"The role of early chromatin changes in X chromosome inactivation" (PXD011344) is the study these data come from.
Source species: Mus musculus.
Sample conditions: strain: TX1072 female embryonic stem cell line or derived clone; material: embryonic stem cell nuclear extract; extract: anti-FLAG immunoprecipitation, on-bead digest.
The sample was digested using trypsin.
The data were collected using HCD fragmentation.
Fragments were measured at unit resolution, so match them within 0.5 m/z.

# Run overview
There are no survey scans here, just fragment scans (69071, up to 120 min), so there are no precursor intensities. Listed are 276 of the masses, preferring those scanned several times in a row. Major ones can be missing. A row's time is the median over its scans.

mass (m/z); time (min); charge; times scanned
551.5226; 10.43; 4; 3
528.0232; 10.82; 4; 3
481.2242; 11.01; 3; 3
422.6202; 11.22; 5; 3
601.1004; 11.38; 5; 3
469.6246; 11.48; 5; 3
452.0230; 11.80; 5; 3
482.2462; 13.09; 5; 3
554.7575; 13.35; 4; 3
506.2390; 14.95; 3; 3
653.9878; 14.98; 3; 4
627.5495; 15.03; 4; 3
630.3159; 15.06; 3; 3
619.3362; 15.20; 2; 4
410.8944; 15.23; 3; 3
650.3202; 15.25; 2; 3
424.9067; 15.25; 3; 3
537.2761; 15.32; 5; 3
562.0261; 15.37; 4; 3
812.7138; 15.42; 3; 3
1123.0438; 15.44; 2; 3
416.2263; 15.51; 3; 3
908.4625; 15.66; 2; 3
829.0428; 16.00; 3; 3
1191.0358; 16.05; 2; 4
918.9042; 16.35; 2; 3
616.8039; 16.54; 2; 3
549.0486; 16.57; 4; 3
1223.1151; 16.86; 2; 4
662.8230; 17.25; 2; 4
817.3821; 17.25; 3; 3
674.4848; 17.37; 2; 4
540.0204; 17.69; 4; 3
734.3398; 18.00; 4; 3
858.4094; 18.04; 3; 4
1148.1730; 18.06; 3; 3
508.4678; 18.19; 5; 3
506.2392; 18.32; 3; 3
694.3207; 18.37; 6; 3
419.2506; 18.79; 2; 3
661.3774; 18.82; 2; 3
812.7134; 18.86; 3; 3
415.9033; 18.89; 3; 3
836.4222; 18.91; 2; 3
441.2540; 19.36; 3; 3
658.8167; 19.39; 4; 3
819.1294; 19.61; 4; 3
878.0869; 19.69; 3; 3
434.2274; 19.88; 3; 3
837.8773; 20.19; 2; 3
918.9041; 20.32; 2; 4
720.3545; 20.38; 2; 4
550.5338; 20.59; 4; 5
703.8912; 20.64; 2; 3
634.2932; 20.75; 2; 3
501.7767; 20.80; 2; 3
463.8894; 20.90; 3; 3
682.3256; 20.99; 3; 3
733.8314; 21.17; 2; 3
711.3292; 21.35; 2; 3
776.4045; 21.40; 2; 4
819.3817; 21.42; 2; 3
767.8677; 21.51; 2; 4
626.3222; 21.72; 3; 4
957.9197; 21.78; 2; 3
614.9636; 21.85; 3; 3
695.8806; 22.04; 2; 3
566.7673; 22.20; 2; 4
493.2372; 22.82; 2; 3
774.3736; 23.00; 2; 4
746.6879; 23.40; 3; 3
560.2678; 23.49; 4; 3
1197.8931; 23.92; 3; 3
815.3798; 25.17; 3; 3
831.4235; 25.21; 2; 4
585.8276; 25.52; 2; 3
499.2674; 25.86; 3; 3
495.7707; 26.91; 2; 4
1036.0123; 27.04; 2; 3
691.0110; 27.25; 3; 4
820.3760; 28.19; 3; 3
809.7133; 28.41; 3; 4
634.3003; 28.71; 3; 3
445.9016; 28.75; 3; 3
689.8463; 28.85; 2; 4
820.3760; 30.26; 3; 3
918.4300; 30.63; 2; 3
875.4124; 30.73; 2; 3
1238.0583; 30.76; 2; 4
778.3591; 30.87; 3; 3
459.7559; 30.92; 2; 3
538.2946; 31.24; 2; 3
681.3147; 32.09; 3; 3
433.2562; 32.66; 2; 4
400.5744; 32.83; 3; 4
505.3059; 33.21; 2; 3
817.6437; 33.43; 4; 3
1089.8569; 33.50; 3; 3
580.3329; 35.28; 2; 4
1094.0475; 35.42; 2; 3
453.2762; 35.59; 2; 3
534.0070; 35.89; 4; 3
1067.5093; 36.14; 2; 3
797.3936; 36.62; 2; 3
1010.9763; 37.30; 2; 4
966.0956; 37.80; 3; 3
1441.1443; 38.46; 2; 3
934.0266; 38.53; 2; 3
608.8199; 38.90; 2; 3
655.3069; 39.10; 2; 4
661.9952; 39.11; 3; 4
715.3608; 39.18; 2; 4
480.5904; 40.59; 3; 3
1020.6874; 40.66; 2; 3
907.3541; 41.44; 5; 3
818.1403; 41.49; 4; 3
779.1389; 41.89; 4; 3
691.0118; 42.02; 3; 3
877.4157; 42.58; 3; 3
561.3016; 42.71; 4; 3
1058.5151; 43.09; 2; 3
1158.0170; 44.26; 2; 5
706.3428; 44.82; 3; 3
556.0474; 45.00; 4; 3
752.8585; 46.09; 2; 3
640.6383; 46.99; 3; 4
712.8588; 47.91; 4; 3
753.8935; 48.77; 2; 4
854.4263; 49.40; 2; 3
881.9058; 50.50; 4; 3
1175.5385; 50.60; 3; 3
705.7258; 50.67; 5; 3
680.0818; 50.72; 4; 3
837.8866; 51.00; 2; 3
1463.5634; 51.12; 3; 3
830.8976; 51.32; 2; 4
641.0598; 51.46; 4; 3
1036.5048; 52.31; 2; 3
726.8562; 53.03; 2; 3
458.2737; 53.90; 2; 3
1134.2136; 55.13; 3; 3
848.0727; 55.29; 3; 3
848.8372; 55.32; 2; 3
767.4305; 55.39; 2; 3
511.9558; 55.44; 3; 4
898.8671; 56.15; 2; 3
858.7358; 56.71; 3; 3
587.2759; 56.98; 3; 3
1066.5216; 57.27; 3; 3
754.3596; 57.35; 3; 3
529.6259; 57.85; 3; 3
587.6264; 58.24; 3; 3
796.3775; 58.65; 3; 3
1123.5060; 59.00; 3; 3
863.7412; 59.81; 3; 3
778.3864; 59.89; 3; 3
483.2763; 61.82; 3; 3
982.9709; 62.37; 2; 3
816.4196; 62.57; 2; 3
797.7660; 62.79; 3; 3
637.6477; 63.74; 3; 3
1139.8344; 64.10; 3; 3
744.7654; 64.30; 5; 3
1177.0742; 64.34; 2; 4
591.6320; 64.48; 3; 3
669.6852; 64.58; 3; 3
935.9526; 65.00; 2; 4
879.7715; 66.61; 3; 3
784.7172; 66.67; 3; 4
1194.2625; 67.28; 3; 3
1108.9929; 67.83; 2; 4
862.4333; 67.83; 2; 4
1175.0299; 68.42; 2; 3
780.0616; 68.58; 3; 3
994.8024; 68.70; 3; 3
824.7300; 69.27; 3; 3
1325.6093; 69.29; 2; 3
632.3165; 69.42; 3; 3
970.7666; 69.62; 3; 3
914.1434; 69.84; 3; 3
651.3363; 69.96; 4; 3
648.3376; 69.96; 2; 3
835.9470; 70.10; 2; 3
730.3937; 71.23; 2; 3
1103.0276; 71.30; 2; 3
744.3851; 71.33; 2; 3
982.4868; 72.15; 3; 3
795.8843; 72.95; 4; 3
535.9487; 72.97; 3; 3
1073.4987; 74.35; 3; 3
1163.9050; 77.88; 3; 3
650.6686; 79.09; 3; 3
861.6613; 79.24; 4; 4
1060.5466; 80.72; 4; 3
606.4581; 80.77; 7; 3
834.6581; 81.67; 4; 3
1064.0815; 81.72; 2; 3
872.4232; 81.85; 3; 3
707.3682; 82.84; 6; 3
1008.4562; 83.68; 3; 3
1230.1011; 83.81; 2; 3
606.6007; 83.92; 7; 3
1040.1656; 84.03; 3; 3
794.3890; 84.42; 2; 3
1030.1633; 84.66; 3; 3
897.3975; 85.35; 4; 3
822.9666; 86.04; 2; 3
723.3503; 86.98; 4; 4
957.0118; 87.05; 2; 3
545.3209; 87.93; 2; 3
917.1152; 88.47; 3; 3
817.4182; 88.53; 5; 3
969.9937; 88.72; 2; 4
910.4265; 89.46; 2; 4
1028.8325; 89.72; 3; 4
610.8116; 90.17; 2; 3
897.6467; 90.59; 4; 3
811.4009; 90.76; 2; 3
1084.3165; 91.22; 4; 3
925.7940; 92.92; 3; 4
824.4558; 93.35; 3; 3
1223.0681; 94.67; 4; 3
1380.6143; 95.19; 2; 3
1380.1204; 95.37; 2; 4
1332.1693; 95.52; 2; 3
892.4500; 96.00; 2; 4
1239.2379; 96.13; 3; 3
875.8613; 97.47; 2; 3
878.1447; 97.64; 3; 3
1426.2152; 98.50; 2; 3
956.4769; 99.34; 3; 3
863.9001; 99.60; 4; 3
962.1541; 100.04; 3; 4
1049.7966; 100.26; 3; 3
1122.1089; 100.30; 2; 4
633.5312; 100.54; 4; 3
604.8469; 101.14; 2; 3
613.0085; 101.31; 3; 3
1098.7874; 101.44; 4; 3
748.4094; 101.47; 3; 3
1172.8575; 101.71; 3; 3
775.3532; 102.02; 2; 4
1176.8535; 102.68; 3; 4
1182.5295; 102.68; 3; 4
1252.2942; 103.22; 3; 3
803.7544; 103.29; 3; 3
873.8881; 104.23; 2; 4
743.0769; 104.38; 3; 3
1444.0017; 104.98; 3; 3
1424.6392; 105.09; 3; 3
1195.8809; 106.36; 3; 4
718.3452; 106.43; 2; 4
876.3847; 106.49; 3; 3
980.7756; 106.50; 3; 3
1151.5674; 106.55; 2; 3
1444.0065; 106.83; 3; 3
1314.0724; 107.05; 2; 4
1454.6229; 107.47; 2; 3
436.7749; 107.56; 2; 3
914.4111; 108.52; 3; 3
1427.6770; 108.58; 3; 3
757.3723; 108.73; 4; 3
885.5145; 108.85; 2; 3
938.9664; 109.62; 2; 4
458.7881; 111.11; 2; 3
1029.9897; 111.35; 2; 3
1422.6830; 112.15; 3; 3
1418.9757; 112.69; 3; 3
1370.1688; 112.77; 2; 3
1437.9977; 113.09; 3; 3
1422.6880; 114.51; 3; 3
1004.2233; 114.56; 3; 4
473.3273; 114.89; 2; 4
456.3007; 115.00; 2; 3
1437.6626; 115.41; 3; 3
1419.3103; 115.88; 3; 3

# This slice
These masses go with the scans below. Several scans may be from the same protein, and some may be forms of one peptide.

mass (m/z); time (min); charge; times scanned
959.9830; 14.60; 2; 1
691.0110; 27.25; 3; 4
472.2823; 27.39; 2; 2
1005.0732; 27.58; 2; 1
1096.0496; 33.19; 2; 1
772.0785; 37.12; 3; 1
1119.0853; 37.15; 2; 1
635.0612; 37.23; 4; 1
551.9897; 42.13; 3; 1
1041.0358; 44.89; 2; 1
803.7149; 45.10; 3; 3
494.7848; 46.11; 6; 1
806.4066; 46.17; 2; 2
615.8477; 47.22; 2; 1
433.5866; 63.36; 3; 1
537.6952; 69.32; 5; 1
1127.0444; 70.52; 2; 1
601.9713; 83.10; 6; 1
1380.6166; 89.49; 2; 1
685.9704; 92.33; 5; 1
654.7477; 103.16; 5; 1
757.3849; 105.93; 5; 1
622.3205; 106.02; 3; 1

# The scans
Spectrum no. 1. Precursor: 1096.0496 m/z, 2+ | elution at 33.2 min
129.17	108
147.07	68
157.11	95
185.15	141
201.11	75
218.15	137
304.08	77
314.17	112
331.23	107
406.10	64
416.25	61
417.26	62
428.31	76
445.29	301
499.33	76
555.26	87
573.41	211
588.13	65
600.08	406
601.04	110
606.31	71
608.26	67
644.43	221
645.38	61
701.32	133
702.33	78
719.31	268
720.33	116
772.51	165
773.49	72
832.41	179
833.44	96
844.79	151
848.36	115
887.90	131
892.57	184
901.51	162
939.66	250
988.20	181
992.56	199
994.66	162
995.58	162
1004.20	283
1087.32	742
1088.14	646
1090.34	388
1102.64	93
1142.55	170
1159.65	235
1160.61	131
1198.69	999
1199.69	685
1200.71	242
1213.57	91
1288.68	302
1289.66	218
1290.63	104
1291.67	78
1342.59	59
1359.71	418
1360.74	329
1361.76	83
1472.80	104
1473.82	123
Peptide call: IAECSSQLAEEEEKAKNLAK [99%]
Fragment matches: 129.17 (y1-H2O), 147.07 (y1), 157.11 (a2), 185.15 (b2), 201.11 (y2-NH3), 218.15 (y2), 314.17 (b3), 331.23 (y3), 417.26 (b4), 428.31 (y4-NH3), 445.29 (y4), 573.41 (y5), 644.43 (y6), 645.38 (y6 M+1), 701.32 (b7-H2O), 719.31 (b7), 720.33 (b7 M+1), 772.51 (y7), 773.49 (y7 M+1), 832.41 (b8), 833.44 (b8 M+1), 844.79 (y15²⁺), 887.90 (y16²⁺), 901.51 (y8), 939.66 (y17²⁺), 1004.20 (y18²⁺), 1087.32 (p-H2O²⁺), 1142.55 (y10-NH3), 1159.65 (y10), 1160.61 (y10 M+1), 1288.68 (y11), 1289.66 (y11 M+1), 1342.59 (y12-NH3), 1359.71 (y12), 1360.74 (y12 M+1), 1472.80 (y13)

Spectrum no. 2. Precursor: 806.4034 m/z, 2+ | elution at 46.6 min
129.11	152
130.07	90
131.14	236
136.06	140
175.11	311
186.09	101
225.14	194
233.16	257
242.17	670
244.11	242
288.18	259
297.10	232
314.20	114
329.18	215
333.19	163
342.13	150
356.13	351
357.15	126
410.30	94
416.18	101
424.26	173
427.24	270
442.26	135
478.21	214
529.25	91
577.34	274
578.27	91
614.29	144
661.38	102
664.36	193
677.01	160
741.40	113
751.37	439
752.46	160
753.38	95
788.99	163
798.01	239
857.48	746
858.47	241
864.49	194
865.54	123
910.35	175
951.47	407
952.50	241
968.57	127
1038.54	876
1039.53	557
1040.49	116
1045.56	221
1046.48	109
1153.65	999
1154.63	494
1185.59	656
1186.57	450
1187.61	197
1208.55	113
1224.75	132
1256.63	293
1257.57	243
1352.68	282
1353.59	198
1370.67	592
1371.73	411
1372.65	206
Peptide call: LQNAFSSLSSVSSER [99%]
Fragment matches: 175.11 (y1), 225.14 (b2-NH3), 242.17 (b2), 356.13 (b3), 410.30 (b4-NH3), 427.24 (b4), 478.21 (y4), 577.34 (y5), 578.27 (y5 M+1), 661.38 (b6), 664.36 (y6), 751.37 (y7), 752.46 (y7 M+1), 864.49 (y8), 865.54 (y8 M+1), 951.47 (y9), 952.50 (y9 M+1), 1038.54 (y10), 1039.53 (y10 M+1), 1185.59 (y11), 1186.57 (y11 M+1), 1256.63 (y12), 1257.57 (y12 M+1), 1352.68 (y13-H2O), 1370.67 (y13), 1371.73 (y13 M+1)

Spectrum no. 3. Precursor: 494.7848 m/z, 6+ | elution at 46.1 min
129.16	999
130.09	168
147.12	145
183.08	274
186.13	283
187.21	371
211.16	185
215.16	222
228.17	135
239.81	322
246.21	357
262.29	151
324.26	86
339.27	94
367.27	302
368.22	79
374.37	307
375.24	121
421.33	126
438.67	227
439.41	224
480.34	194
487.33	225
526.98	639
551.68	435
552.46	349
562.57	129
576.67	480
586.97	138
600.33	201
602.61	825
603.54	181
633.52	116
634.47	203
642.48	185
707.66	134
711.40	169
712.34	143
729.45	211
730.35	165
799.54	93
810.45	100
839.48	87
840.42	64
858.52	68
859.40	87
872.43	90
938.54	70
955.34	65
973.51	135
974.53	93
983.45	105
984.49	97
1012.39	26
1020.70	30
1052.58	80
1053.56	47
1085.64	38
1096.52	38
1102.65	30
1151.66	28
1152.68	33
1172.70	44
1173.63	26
Peptide call: VKPLLQVTRQEEELQAKDEELLKVK [99%]
Fragment matches: 129.16 (y1-H2O), 147.12 (y1), 211.16 (b2-NH3), 228.17 (b2), 246.21 (y2), 374.37 (y3), 421.33 (b4-NH3), 487.33 (y4), 551.68 (y9²⁺ or b5), 586.97 (y10²⁺), 600.33 (y5), 707.66 (y12²⁺), 711.40 (b12²⁺ or y6-H2O), 729.45 (y6), 858.52 (y7), 973.51 (y8), 974.53 (y8 M+1), 1172.70 (y10), 1173.63 (y10 M+1)

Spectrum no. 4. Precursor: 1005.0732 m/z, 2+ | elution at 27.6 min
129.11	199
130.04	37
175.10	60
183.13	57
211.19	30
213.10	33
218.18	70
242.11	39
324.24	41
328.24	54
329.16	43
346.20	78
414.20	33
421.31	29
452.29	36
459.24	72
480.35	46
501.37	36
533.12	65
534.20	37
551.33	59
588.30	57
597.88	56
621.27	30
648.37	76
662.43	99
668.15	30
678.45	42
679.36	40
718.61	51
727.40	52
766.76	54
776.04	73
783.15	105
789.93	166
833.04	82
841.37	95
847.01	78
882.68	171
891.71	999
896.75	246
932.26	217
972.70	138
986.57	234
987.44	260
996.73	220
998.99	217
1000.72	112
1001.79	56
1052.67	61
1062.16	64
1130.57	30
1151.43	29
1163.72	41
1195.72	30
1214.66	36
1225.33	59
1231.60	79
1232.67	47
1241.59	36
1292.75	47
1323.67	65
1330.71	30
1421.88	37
Peptide call: VKPLLQVTRQEEELQAK [99%]
Fragment matches: 129.11 (y1-H2O), 211.19 (b2-NH3), 218.18 (y2), 328.24 (y3-H2O), 346.20 (y3), 421.31 (b4-NH3), 459.24 (y4), 551.33 (b5), 588.30 (y5), 662.43 (b6-NH3), 882.68 (y15-H2O²⁺), 891.71 (y15²⁺), 896.75 (b15²⁺), 932.26 (b16²⁺), 1130.57 (y9), 1163.72 (b10), 1214.66 (y10-NH3), 1231.60 (y10), 1232.67 (y10 M+1), 1292.75 (b11), 1330.71 (y11), 1421.88 (b12)

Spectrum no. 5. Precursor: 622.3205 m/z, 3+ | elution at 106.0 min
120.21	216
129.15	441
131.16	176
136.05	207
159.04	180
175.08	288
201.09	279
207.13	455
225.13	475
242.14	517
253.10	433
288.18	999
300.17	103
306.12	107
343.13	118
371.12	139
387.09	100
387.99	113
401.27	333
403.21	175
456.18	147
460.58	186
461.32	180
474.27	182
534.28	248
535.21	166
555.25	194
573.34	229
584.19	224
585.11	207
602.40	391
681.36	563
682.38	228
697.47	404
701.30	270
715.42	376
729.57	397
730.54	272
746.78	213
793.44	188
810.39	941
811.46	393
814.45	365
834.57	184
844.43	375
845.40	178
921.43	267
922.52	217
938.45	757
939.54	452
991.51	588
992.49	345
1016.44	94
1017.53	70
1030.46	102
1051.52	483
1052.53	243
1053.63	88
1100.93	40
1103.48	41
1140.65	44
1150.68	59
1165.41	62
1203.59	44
Peptide call: IQSSADLVIQEFMDLR [99%]
Fragment matches: 120.21 (Imm-F), 175.08 (y1), 225.13 (b2-NH3), 242.14 (b2), 288.18 (y2), 403.21 (y3), 534.28 (y4), 602.40 (b6), 681.36 (y5), 682.38 (y5 M+1), 715.42 (b7), 793.44 (y6-NH3), 810.39 (y6), 811.46 (y6 M+1), 814.45 (b8), 921.43 (y7-NH3), 938.45 (y7), 939.54 (y7 M+1), 1051.52 (y8), 1052.53 (y8 M+1), 1150.68 (y9)

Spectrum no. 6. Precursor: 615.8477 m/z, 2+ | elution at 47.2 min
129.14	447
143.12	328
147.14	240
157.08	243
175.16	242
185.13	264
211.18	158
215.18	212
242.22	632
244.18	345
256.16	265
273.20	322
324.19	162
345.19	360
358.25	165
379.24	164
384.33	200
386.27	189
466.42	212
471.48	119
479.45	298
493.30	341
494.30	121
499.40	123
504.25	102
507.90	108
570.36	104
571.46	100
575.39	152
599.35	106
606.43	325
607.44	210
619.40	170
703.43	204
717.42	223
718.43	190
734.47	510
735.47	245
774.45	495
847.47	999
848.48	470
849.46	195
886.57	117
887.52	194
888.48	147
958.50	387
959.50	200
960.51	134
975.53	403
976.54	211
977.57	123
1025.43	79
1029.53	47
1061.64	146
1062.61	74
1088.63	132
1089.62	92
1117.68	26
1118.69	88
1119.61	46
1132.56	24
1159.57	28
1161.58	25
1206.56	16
Peptide call: AALQLQLNTMK [99%]
Fragment matches: 129.14 (y1-H2O), 143.12 (b2), 147.14 (y1), 256.16 (b3), 379.24 (y3), 384.33 (b4), 479.45 (y8-H2O²⁺ or b5-H2O), 493.30 (y4), 494.30 (y4 M+1), 606.43 (y5), 717.42 (y6-NH3), 734.47 (y6), 735.47 (y6 M+1), 847.47 (y7), 848.48 (y7 M+1), 958.50 (y8-NH3), 959.50 (y8-NH3 M+1), 975.53 (y8), 976.54 (y8 M+1), 1088.63 (y9), 1089.62 (y9 M+1), 1159.57 (y10)

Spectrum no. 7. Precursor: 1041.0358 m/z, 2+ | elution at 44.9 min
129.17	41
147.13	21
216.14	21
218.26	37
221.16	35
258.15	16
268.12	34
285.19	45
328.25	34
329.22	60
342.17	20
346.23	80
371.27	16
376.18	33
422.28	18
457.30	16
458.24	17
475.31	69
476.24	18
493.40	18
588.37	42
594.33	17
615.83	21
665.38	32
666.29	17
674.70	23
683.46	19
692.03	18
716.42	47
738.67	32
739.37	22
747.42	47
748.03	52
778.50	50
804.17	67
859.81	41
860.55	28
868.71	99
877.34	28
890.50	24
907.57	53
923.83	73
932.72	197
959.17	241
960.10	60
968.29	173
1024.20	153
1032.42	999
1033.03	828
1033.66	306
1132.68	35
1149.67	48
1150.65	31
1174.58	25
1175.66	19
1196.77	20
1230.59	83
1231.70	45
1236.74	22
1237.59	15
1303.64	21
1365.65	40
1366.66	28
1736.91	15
Peptide call: QRHATALEELSEQLEQAK [99%]
Fragment matches: 129.17 (y1-H2O), 147.13 (y1), 218.26 (y2), 268.12 (b2-NH3), 285.19 (b2), 328.25 (y3-H2O), 329.22 (y3-NH3), 346.23 (y3), 422.28 (b3), 457.30 (y4-H2O), 458.24 (y4-NH3), 493.40 (b4), 588.37 (y5), 594.33 (b5), 665.38 (b6), 666.29 (b6 M+1), 716.42 (y6), 747.42 (b13²⁺), 778.50 (b7), 868.71 (b15²⁺), 890.50 (b8-NH3), 907.57 (b8), 932.72 (b16²⁺ or y8), 959.17 (b17-H2O²⁺), 968.29 (y17-H2O²⁺ or b17²⁺), 1032.42 (p-H2O²⁺), 1132.68 (b10-NH3), 1149.67 (b10), 1150.65 (b10 M+1), 1174.58 (y10), 1175.66 (y10 M+1), 1236.74 (b11), 1237.59 (b11 M+1), 1303.64 (y11), 1365.65 (b12), 1366.66 (b12 M+1)

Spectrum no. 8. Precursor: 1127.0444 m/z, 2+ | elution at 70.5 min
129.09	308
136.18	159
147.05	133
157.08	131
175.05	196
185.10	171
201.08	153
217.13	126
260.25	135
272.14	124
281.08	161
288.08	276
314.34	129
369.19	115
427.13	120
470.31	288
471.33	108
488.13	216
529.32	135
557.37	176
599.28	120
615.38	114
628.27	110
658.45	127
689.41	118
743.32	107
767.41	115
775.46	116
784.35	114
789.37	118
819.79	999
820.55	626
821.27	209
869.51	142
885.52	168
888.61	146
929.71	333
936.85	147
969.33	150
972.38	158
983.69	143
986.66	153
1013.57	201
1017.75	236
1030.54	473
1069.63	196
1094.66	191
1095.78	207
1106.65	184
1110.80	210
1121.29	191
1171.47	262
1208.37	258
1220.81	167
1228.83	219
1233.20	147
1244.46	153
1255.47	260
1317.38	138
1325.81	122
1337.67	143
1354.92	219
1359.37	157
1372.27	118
Peptide call: TDAISMTSDDSVTGSEVSPLIK [90%]
Fragment matches: 129.09 (y1-H2O), 147.05 (y1), 217.13 (b2), 260.25 (y2), 288.08 (b3), 470.31 (y4), 471.33 (y4 M+1), 488.13 (b5), 557.37 (y5), 767.41 (y7-H2O or y15²⁺), 789.37 (b8-H2O), 929.71 (y9), 983.69 (y19²⁺), 1030.54 (y10)

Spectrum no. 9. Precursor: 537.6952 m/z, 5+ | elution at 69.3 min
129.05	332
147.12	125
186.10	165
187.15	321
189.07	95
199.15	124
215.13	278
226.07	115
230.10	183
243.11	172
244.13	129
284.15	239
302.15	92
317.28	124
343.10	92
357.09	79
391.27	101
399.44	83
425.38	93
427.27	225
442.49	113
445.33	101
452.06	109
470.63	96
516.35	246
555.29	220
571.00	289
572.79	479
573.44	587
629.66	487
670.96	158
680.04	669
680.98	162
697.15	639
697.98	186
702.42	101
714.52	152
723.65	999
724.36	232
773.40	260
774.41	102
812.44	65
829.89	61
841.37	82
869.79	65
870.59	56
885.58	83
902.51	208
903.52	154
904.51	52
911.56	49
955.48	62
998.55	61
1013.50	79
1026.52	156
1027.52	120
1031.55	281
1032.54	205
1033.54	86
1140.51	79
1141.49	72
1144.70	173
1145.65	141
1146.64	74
Peptide call: ANKLQNELDNVSTLLEEAEKKGIK [99%]
Fragment matches: 129.05 (y1-H2O), 147.12 (y1), 186.10 (b2), 317.28 (y3), 427.27 (b4), 445.33 (y4), 452.06 (y8²⁺), 516.35 (y9²⁺), 555.29 (b5), 571.00 (b10²⁺), 572.79 (y10²⁺), 573.44 (y5), 629.66 (y17³⁺ or y11²⁺), 670.96 (y12-H2O²⁺), 680.04 (y12²⁺), 702.42 (y6), 714.52 (b13²⁺ or y13-H2O²⁺), 723.65 (y13²⁺), 773.40 (y7 or y14²⁺), 829.89 (y15²⁺), 902.51 (y8), 903.52 (y8 M+1), 911.56 (b8), 998.55 (a9), 1013.50 (y9-H2O), 1026.52 (b9), 1027.52 (b9 M+1), 1031.55 (y9), 1032.54 (y9 M+1), 1140.51 (b10), 1141.49 (b10 M+1), 1144.70 (y10), 1145.65 (y10 M+1)

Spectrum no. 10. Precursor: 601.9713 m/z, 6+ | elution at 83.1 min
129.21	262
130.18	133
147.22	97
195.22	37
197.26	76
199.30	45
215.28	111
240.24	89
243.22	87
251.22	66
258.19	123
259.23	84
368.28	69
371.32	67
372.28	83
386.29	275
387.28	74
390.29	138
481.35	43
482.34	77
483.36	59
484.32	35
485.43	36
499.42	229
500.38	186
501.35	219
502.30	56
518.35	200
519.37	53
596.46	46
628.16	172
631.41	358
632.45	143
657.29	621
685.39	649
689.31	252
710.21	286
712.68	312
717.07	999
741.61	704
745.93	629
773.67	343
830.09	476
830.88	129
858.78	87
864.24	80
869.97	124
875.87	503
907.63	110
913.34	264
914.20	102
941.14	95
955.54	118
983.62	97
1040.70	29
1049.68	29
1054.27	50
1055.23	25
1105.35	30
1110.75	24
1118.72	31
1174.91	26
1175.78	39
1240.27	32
Peptide call: KQELEEILHDLESRVEEEEERNQILQNEK [99%]
Fragment matches: 129.21 (y1-H2O or b2²⁺), 147.22 (y1), 240.24 (b2-NH3), 258.19 (y2-H2O), 368.28 (b3-H2O), 372.28 (y3-H2O), 386.29 (b3), 387.28 (b3 M+1), 390.29 (y3), 481.35 (b4-H2O), 482.34 (b4-NH3), 499.42 (b4), 501.35 (y4-NH3), 502.30 (y4-NH3 M+1), 518.35 (y4), 519.37 (y4 M+1), 631.41 (y5), 632.45 (y5 M+1), 830.09 (y20³⁺ or y13²⁺), 875.87 (y21³⁺), 913.34 (y22³⁺), 955.54 (b23³⁺ or a8), 983.62 (b8)

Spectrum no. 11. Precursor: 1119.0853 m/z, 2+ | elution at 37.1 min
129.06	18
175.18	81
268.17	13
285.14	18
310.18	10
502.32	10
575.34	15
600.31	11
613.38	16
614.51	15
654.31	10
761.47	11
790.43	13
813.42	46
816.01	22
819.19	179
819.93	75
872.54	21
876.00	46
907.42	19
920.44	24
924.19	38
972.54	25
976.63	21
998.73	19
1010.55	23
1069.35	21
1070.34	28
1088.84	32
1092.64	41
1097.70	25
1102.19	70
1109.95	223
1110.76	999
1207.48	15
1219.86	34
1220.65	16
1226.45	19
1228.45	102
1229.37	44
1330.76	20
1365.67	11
Against scan 7, this peptide measures about 156.10 Da heavier. Shifted by that mass: that scan's y3 to 502.32 (y4 here), y6 to 872.54 (y7 here), y10 to 1330.76 (y11 here).
Peptide call: QRHATALEELSEQLEQAKR [90%]
Fragment matches: 175.18 (y1), 268.17 (b2-NH3), 502.32 (y4), 761.47 (b7-NH3), 813.42 (y14-H2O²⁺), 872.54 (y7), 1088.84 (y9), 1109.95 (p-H2O²⁺), 1330.76 (y11)

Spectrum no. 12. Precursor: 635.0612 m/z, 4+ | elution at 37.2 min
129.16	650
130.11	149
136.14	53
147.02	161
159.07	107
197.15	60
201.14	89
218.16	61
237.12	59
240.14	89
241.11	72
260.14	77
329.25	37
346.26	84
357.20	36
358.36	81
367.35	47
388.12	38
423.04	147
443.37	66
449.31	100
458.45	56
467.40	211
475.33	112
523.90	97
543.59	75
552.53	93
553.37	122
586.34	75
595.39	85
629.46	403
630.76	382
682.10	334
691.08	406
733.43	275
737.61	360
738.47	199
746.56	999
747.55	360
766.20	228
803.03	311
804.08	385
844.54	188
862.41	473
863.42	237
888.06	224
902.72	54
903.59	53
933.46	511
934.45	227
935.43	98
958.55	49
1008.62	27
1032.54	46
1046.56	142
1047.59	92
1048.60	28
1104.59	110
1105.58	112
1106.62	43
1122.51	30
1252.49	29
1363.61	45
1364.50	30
Peptide call: KLMEDRIAECSSQLAEEEEKAK [99%]
Fragment matches: 129.16 (y1-H2O), 147.02 (y1), 201.14 (y2-NH3), 218.16 (y2), 329.25 (y3-NH3), 346.26 (y3), 367.35 (y6²⁺), 467.40 (y8²⁺), 475.33 (y4), 523.90 (y9²⁺), 586.34 (y5-H2O), 595.39 (b10²⁺), 630.76 (p-H2O⁴⁺), 682.10 (b12²⁺), 733.43 (y6), 737.61 (b13-H2O²⁺), 746.56 (b13²⁺), 766.20 (y20³⁺), 803.03 (b14²⁺), 804.08 (y21³⁺), 862.41 (y7), 863.42 (y7 M+1), 933.46 (y8), 934.45 (y8 M+1), 958.55 (b17-H2O²⁺), 1046.56 (y9), 1047.59 (y9 M+1), 1363.61 (b12), 1364.50 (b12 M+1)

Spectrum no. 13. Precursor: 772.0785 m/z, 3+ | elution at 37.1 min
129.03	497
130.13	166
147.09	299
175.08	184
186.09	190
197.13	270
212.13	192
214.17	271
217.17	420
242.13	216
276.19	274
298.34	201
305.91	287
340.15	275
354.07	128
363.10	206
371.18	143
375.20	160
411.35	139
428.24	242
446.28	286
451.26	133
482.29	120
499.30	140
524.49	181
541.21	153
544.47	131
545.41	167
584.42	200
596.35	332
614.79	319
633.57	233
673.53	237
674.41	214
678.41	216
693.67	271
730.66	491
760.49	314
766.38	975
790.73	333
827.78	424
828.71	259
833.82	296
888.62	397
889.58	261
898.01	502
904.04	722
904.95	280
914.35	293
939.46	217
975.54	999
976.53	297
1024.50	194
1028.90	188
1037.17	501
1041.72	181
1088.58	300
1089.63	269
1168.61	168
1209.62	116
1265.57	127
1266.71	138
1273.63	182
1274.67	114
Peptide call: QLEETKALQGQISSQQVAVEK [99%]
Fragment matches: 129.03 (y1-H2O), 147.09 (y1), 214.17 (a2), 242.13 (b2), 276.19 (y2), 371.18 (b3), 375.20 (y3), 428.24 (y4-H2O), 446.28 (y4), 482.29 (b4-H2O), 545.41 (y5), 673.53 (y6), 766.38 (p-H2O³⁺), 888.62 (y8), 889.58 (y8 M+1), 975.54 (y9), 976.53 (y9 M+1), 1024.50 (b9-NH3), 1037.17 (y19²⁺), 1041.72 (b9), 1088.58 (y10), 1273.63 (y12), 1274.67 (y12 M+1)

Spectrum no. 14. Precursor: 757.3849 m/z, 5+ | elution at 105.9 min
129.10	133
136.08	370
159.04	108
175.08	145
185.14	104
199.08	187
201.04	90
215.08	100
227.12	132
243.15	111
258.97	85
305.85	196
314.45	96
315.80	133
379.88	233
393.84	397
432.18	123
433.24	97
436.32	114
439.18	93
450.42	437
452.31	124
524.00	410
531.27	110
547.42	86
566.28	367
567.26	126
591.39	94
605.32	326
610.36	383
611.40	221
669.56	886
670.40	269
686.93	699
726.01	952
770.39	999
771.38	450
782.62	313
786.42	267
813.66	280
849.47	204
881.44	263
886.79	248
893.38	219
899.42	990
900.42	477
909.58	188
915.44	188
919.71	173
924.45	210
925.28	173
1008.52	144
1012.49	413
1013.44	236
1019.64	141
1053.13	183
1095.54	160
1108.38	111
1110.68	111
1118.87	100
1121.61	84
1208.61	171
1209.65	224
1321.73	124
Peptide call: DERTFHIFYQLLSGAGEHLKSDLLLEGFNNYR [99%]
Fragment matches: 136.08 (Imm-Y), 175.08 (y1), 201.04 (b3²⁺), 227.12 (b2-H2O), 393.84 (b6²⁺), 450.42 (b7²⁺ or y7²⁺), 452.31 (y3), 524.00 (b8²⁺), 566.28 (y4), 567.26 (y4 M+1), 605.32 (b9²⁺), 669.56 (b10²⁺), 726.01 (b11²⁺), 770.39 (y6), 771.38 (y6 M+1), 782.62 (b12²⁺), 786.42 (b6), 881.44 (b7-H2O or y7-H2O), 899.42 (y7 or b7), 909.58 (b16-H2O²⁺), 1012.49 (y8), 1013.44 (y8 M+1), 1108.38 (b19²⁺), 1110.68 (y20²⁺), 1209.65 (b9)

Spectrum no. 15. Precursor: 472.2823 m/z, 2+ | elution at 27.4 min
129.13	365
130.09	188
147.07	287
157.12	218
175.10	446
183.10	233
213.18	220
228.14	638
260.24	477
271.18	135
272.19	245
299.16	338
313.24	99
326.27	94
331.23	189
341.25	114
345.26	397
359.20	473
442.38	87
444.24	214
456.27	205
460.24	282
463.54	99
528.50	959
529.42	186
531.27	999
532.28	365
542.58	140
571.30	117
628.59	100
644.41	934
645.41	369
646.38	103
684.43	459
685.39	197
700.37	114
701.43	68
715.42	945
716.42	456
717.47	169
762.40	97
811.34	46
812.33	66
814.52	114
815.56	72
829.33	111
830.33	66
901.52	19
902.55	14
Peptide call: QVAEKQLK [95%]
Fragment matches: 129.13 (y1-H2O), 147.07 (y1), 228.14 (b2), 260.24 (y2), 271.18 (a3), 299.16 (b3), 359.20 (y6²⁺), 463.54 (p-H2O²⁺), 645.41 (y5), 646.38 (y5 M+1), 684.43 (b6), 685.39 (b6 M+1), 716.42 (y6), 717.47 (y6 M+1)

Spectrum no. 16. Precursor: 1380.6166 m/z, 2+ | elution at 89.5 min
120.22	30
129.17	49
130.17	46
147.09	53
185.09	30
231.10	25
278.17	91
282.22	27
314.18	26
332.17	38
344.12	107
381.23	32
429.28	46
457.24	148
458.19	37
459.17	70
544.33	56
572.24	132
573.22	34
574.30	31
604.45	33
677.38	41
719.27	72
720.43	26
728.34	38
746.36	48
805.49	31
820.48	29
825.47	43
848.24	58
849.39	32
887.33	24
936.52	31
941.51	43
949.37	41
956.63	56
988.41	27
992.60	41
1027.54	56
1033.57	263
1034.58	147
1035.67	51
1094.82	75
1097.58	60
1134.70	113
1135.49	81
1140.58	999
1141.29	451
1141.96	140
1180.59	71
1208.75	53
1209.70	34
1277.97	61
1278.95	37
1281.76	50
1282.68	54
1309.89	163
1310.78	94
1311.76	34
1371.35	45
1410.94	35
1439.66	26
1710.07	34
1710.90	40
Peptide call: (carb)-ADDLDFETGDAGASATFPMQCSALRK [85%]
Fragment matches: 120.22 (Imm-F), 129.17 (y1-H2O), 147.09 (y1), 677.38 (y6), 805.49 (y7), 936.52 (y8), 956.63 (y19²⁺), 1033.57 (y9), 1034.58 (y9 M+1), 1180.59 (y10), 1208.75 (y23²⁺), 1281.76 (y11), 1439.66 (y13)

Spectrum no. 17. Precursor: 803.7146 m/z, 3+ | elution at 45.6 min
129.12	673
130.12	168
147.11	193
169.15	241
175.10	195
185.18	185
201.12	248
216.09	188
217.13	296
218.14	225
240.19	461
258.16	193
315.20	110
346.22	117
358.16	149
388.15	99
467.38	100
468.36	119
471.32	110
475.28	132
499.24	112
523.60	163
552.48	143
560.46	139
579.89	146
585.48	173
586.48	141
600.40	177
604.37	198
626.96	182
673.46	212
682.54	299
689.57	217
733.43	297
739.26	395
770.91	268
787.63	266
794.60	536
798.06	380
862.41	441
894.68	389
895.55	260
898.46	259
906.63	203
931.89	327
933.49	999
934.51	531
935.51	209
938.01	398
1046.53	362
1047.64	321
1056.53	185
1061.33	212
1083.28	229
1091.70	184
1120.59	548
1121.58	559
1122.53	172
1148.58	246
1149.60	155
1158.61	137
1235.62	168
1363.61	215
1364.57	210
Against scan 12, the neutral mass is about 128.09 Da lighter. Shared peaks include scan 12's y1, y2, y4, y6, y7, y8, y8²⁺ and y9. Shifted by that mass, divided by the ion's charge: scan 12's b12 to 1235.62 (b11 here), b13²⁺ to 682.54 (b12²⁺ here), b14²⁺ to 739.26 (b13²⁺ here).
Peptide call: LMEDRIAECSSQLAEEEEKAK [99%]
Fragment matches: 129.12 (y1-H2O), 147.11 (y1), 201.12 (y2-NH3), 217.13 (a2), 218.14 (y2), 346.22 (y3 or a3), 467.38 (y8²⁺), 475.28 (y4), 604.37 (y5), 673.46 (b12-H2O²⁺ or y18-H2O³⁺), 682.54 (b12²⁺), 733.43 (y6), 739.26 (b13²⁺), 798.06 (p-H2O³⁺), 862.41 (y7), 894.68 (b16-H2O²⁺), 933.49 (y8), 934.51 (y8 M+1), 1046.53 (y9), 1083.28 (y19²⁺), 1148.58 (b10 or y20²⁺), 1235.62 (b11), 1363.61 (b12), 1364.57 (b12 M+1)

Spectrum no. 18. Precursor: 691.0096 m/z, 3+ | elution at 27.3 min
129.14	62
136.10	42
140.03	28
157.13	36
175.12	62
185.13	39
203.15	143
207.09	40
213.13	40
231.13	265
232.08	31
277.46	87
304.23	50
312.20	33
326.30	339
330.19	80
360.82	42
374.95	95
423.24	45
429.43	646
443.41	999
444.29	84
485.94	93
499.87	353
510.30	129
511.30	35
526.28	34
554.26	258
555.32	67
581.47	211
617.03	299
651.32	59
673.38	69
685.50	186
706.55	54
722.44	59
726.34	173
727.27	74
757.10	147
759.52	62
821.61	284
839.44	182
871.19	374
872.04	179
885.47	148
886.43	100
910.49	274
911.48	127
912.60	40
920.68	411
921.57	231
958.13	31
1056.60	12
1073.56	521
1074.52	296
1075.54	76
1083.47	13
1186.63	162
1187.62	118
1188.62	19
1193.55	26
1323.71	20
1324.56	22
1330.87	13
Peptide call: RHEMPPHIYAITDTAYR [90%]
Fragment matches: 129.14 (a1), 136.10 (Imm-Y), 157.13 (y1-H2O), 175.12 (y1), 326.30 (b5²⁺), 374.95 (b6²⁺), 423.24 (b3), 443.41 (b7²⁺), 499.87 (b8²⁺), 510.30 (y4), 511.30 (y4 M+1), 526.28 (a4), 554.26 (b4), 555.32 (b4 M+1), 581.47 (b9²⁺), 617.03 (b10²⁺), 651.32 (b5), 673.38 (b11²⁺), 726.34 (y6), 727.27 (y6 M+1), 759.52 (y13²⁺), 839.44 (y7), 885.47 (b7), 886.43 (b7 M+1), 910.49 (y8), 911.48 (y8 M+1), 958.13 (y16²⁺), 1073.56 (y9), 1074.52 (y9 M+1), 1186.63 (y10), 1187.62 (y10 M+1), 1323.71 (y11)

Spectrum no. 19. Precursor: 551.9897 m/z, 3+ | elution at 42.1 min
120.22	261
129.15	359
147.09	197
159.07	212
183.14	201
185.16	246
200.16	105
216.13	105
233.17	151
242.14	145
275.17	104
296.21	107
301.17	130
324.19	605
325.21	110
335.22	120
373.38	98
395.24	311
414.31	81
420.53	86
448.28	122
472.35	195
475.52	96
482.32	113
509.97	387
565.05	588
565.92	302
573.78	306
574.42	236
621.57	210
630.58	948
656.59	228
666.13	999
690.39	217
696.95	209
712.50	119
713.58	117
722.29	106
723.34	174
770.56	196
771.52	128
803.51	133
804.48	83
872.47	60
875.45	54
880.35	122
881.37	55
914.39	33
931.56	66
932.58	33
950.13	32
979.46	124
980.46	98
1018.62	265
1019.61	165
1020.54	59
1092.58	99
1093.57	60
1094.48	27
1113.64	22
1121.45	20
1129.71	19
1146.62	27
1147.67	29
Peptide call: (pyro)-QVLALQSQLADTKKK [99%]
Fragment matches: 129.15 (y1-H2O), 147.09 (y1), 183.14 (a2), 275.17 (y2), 296.21 (a3), 324.19 (b3), 395.24 (b4), 509.97 (y9²⁺), 565.05 (y10-H2O²⁺), 573.78 (y10²⁺), 630.58 (y11²⁺), 666.13 (y12²⁺), 690.39 (y6), 722.29 (y13²⁺), 723.34 (b7), 803.51 (y7), 804.48 (y7 M+1), 931.56 (y8), 932.58 (y8 M+1), 1018.62 (y9), 1019.61 (y9 M+1), 1146.62 (y10)

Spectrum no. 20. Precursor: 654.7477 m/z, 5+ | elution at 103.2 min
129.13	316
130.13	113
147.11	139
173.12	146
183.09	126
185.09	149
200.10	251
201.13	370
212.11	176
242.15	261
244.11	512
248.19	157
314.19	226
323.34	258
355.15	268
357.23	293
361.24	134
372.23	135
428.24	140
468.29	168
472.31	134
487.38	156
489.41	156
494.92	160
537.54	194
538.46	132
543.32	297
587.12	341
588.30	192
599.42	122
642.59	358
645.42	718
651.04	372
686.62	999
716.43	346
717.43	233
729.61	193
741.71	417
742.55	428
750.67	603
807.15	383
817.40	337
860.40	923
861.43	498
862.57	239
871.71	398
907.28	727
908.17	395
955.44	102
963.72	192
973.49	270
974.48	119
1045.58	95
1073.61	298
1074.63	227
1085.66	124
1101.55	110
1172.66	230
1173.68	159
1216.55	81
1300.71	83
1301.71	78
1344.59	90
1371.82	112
Peptide call: KLDGETTDLQDQIAELQAQVDELKVQLTK [99%]
Fragment matches: 129.13 (y1-H2O), 147.11 (y1), 242.15 (b2), 248.19 (y2), 357.23 (b3), 361.24 (y3), 472.31 (y4-NH3), 487.38 (b9²⁺), 489.41 (y4), 537.54 (y9²⁺), 543.32 (b5), 587.12 (y10²⁺), 686.62 (y12²⁺), 716.43 (y6), 729.61 (b13²⁺), 750.67 (y13²⁺), 807.15 (y14²⁺), 860.40 (b8), 861.43 (b8 M+1), 871.71 (y15²⁺), 907.28 (y16²⁺), 955.44 (b9-H2O), 963.72 (y17²⁺), 973.49 (b9), 974.48 (b9 M+1), 1073.61 (y9), 1074.63 (y9 M+1), 1101.55 (b10), 1172.66 (y10), 1173.68 (y10 M+1), 1216.55 (b11), 1300.71 (y11), 1301.71 (y11 M+1), 1344.59 (b12), 1371.82 (y12)

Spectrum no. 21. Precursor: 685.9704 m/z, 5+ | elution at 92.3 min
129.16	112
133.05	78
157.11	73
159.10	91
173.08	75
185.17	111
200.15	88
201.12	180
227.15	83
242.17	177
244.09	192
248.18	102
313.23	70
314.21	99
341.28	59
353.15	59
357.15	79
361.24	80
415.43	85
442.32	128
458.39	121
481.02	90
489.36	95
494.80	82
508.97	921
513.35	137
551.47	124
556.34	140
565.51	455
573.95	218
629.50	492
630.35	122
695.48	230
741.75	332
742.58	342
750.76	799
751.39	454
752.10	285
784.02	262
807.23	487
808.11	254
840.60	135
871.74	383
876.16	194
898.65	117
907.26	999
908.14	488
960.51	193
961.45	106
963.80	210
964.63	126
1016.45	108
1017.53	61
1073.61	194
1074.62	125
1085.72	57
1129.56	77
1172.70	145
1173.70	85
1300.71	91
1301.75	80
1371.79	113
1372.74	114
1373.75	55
Against scan 20, this peptide measures about 156.11 Da heavier. Recurring here: that scan's y3, y4, y9, y10, y11, y12, y15²⁺ and y16²⁺. Moved by the same mass, divided by the ion's charge: that scan's b3 to 513.35 (b4 here), b8 to 1016.45 (b9 here), b9 to 1129.56 (b10 here), b9²⁺ to 565.51 (b10²⁺ here), b11 to 1372.74 (b12 here).
Peptide call: RKLDGETTDLQDQIAELQAQVDELKVQLTK [99%]
Fragment matches: 129.16 (a1 or y1-H2O), 248.18 (y2), 361.24 (y3), 415.43 (y7²⁺), 489.36 (y4), 508.97 (b9²⁺), 513.35 (b4), 565.51 (b10²⁺), 629.50 (b11²⁺), 750.76 (b13²⁺ or y13²⁺), 752.10 (b20³⁺), 807.23 (y14²⁺ or b14²⁺), 871.74 (y15²⁺), 876.16 (y23³⁺), 907.26 (y16²⁺), 963.80 (y17²⁺ or b17²⁺), 1016.45 (b9), 1017.53 (b9 M+1), 1073.61 (y9), 1074.62 (y9 M+1), 1129.56 (b10), 1172.70 (y10), 1173.70 (y10 M+1), 1300.71 (y11), 1301.75 (y11 M+1), 1371.79 (y12), 1372.74 (b12), 1373.75 (b12 M+1)

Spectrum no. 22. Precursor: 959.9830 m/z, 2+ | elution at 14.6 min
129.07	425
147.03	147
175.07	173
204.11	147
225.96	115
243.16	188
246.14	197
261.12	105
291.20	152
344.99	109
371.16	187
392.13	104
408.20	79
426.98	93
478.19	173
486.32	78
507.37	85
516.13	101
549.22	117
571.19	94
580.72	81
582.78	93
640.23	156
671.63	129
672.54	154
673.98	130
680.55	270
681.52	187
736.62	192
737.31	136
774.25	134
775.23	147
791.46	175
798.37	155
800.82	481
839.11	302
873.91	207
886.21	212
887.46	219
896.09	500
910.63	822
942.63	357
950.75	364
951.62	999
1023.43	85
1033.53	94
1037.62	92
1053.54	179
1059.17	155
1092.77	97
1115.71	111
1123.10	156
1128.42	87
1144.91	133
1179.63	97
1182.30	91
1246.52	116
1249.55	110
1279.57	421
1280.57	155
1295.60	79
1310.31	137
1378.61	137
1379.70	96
Peptide call: NKQGLETDNKELACEVK [99%]
Fragment matches: 129.07 (y1-H2O), 147.03 (y1), 243.16 (b2), 246.14 (y2), 371.16 (b3), 478.19 (y4), 549.22 (y5), 791.46 (y7), 839.11 (y15²⁺), 950.75 (p-H2O²⁺), 1033.53 (y9), 1128.42 (b10), 1249.55 (y11), 1378.61 (y12), 1379.70 (y12 M+1)

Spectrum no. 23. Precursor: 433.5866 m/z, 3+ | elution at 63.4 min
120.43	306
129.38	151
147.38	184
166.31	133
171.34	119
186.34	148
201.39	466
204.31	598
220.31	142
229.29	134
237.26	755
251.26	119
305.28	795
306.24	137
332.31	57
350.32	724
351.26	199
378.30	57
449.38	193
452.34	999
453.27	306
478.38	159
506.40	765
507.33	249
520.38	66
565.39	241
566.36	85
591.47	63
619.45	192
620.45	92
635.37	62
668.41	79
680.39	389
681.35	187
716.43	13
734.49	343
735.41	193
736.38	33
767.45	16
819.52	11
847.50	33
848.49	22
Peptide call: VHLVGIDIFTGK [99%]
Fragment matches: 147.38 (y1), 204.31 (y2), 237.26 (b2), 305.28 (y3), 350.32 (b3), 351.26 (b3 M+1), 449.38 (b4), 452.34 (y4), 453.27 (y4 M+1), 478.38 (a5), 506.40 (b5), 507.33 (b5 M+1), 565.39 (y5), 566.36 (y5 M+1), 619.45 (b6), 620.45 (b6 M+1), 680.39 (y6), 681.35 (y6 M+1), 734.49 (b7), 735.41 (b7 M+1), 847.50 (b8), 848.49 (b8 M+1)

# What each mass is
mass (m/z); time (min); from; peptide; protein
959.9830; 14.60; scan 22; NKQGLETDNKELACEVK; Myh10
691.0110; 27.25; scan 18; RHEMPPHIYAITDTAYR; Myh9
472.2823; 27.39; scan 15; QVAEKQLK; a variant or close relative of Dst
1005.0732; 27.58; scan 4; VKPLLQVTRQEEELQAK; Myh10
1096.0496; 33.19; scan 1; IAECSSQLAEEEEKAKNLAK; Myh10
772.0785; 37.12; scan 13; QLEETKALQGQISSQQVAVEK; Dst
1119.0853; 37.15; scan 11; QRHATALEELSEQLEQAKR; Myh10
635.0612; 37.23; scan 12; KLMEDRIAECSSQLAEEEEKAK; Myh10
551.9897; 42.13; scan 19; (pyro)-QVLALQSQLADTKKK; Myh10
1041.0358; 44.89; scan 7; QRHATALEELSEQLEQAK; Myh10
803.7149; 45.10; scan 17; LMEDRIAECSSQLAEEEEKAK; Myh10
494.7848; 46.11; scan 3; VKPLLQVTRQEEELQAKDEELLKVK; Myh10
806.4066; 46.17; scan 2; LQNAFSSLSSVSSER; Dst
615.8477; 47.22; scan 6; AALQLQLNTMK; Dst
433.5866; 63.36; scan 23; VHLVGIDIFTGK; Eif5a (or a close relative)
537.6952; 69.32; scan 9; ANKLQNELDNVSTLLEEAEKKGIK; Myh10
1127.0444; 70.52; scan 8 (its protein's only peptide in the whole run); TDAISMTSDDSVTGSEVSPLIK; Setd2 (rests on one peptide)
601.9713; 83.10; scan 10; KQELEEILHDLESRVEEEEERNQILQNEK; Myh10
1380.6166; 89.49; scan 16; (carb)-ADDLDFETGDAGASATFPMQCSALRK; Eif5a
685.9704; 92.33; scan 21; RKLDGETTDLQDQIAELQAQVDELKVQLTK; Myh10
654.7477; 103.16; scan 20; KLDGETTDLQDQIAELQAQVDELKVQLTK; Myh10
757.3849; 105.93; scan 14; DERTFHIFYQLLSGAGEHLKSDLLLEGFNNYR; Myh10
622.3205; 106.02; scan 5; IQSSADLVIQEFMDLR; Dst

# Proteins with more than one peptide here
- Scans 1, 3, 4, 7, 9, 10, 11, 12, 14, 17, 19, 20, 21 and 22: 14 peptides of Myosin-10 (Myh10, Q61879). These scans cover residues 277-308, 841-865, 917-945, 1002-1027, 1058-1087, 1199-1217, 1225-1241, 1282-1305 and 1365-1379 of its 1976 residues.
- Scans 2, 5, 6, 13 and 15: 5 peptides of Dystonin (Dst, Q91ZU6) or of its close relatives.
- Scans 16 and 23: 2 peptides of Eukaryotic translation initiation factor 5A-1 (Eif5a, P63242). These scans cover residues 2-27 and 56-67 of its 154 residues. 1 of the peptides could also come from a close relative.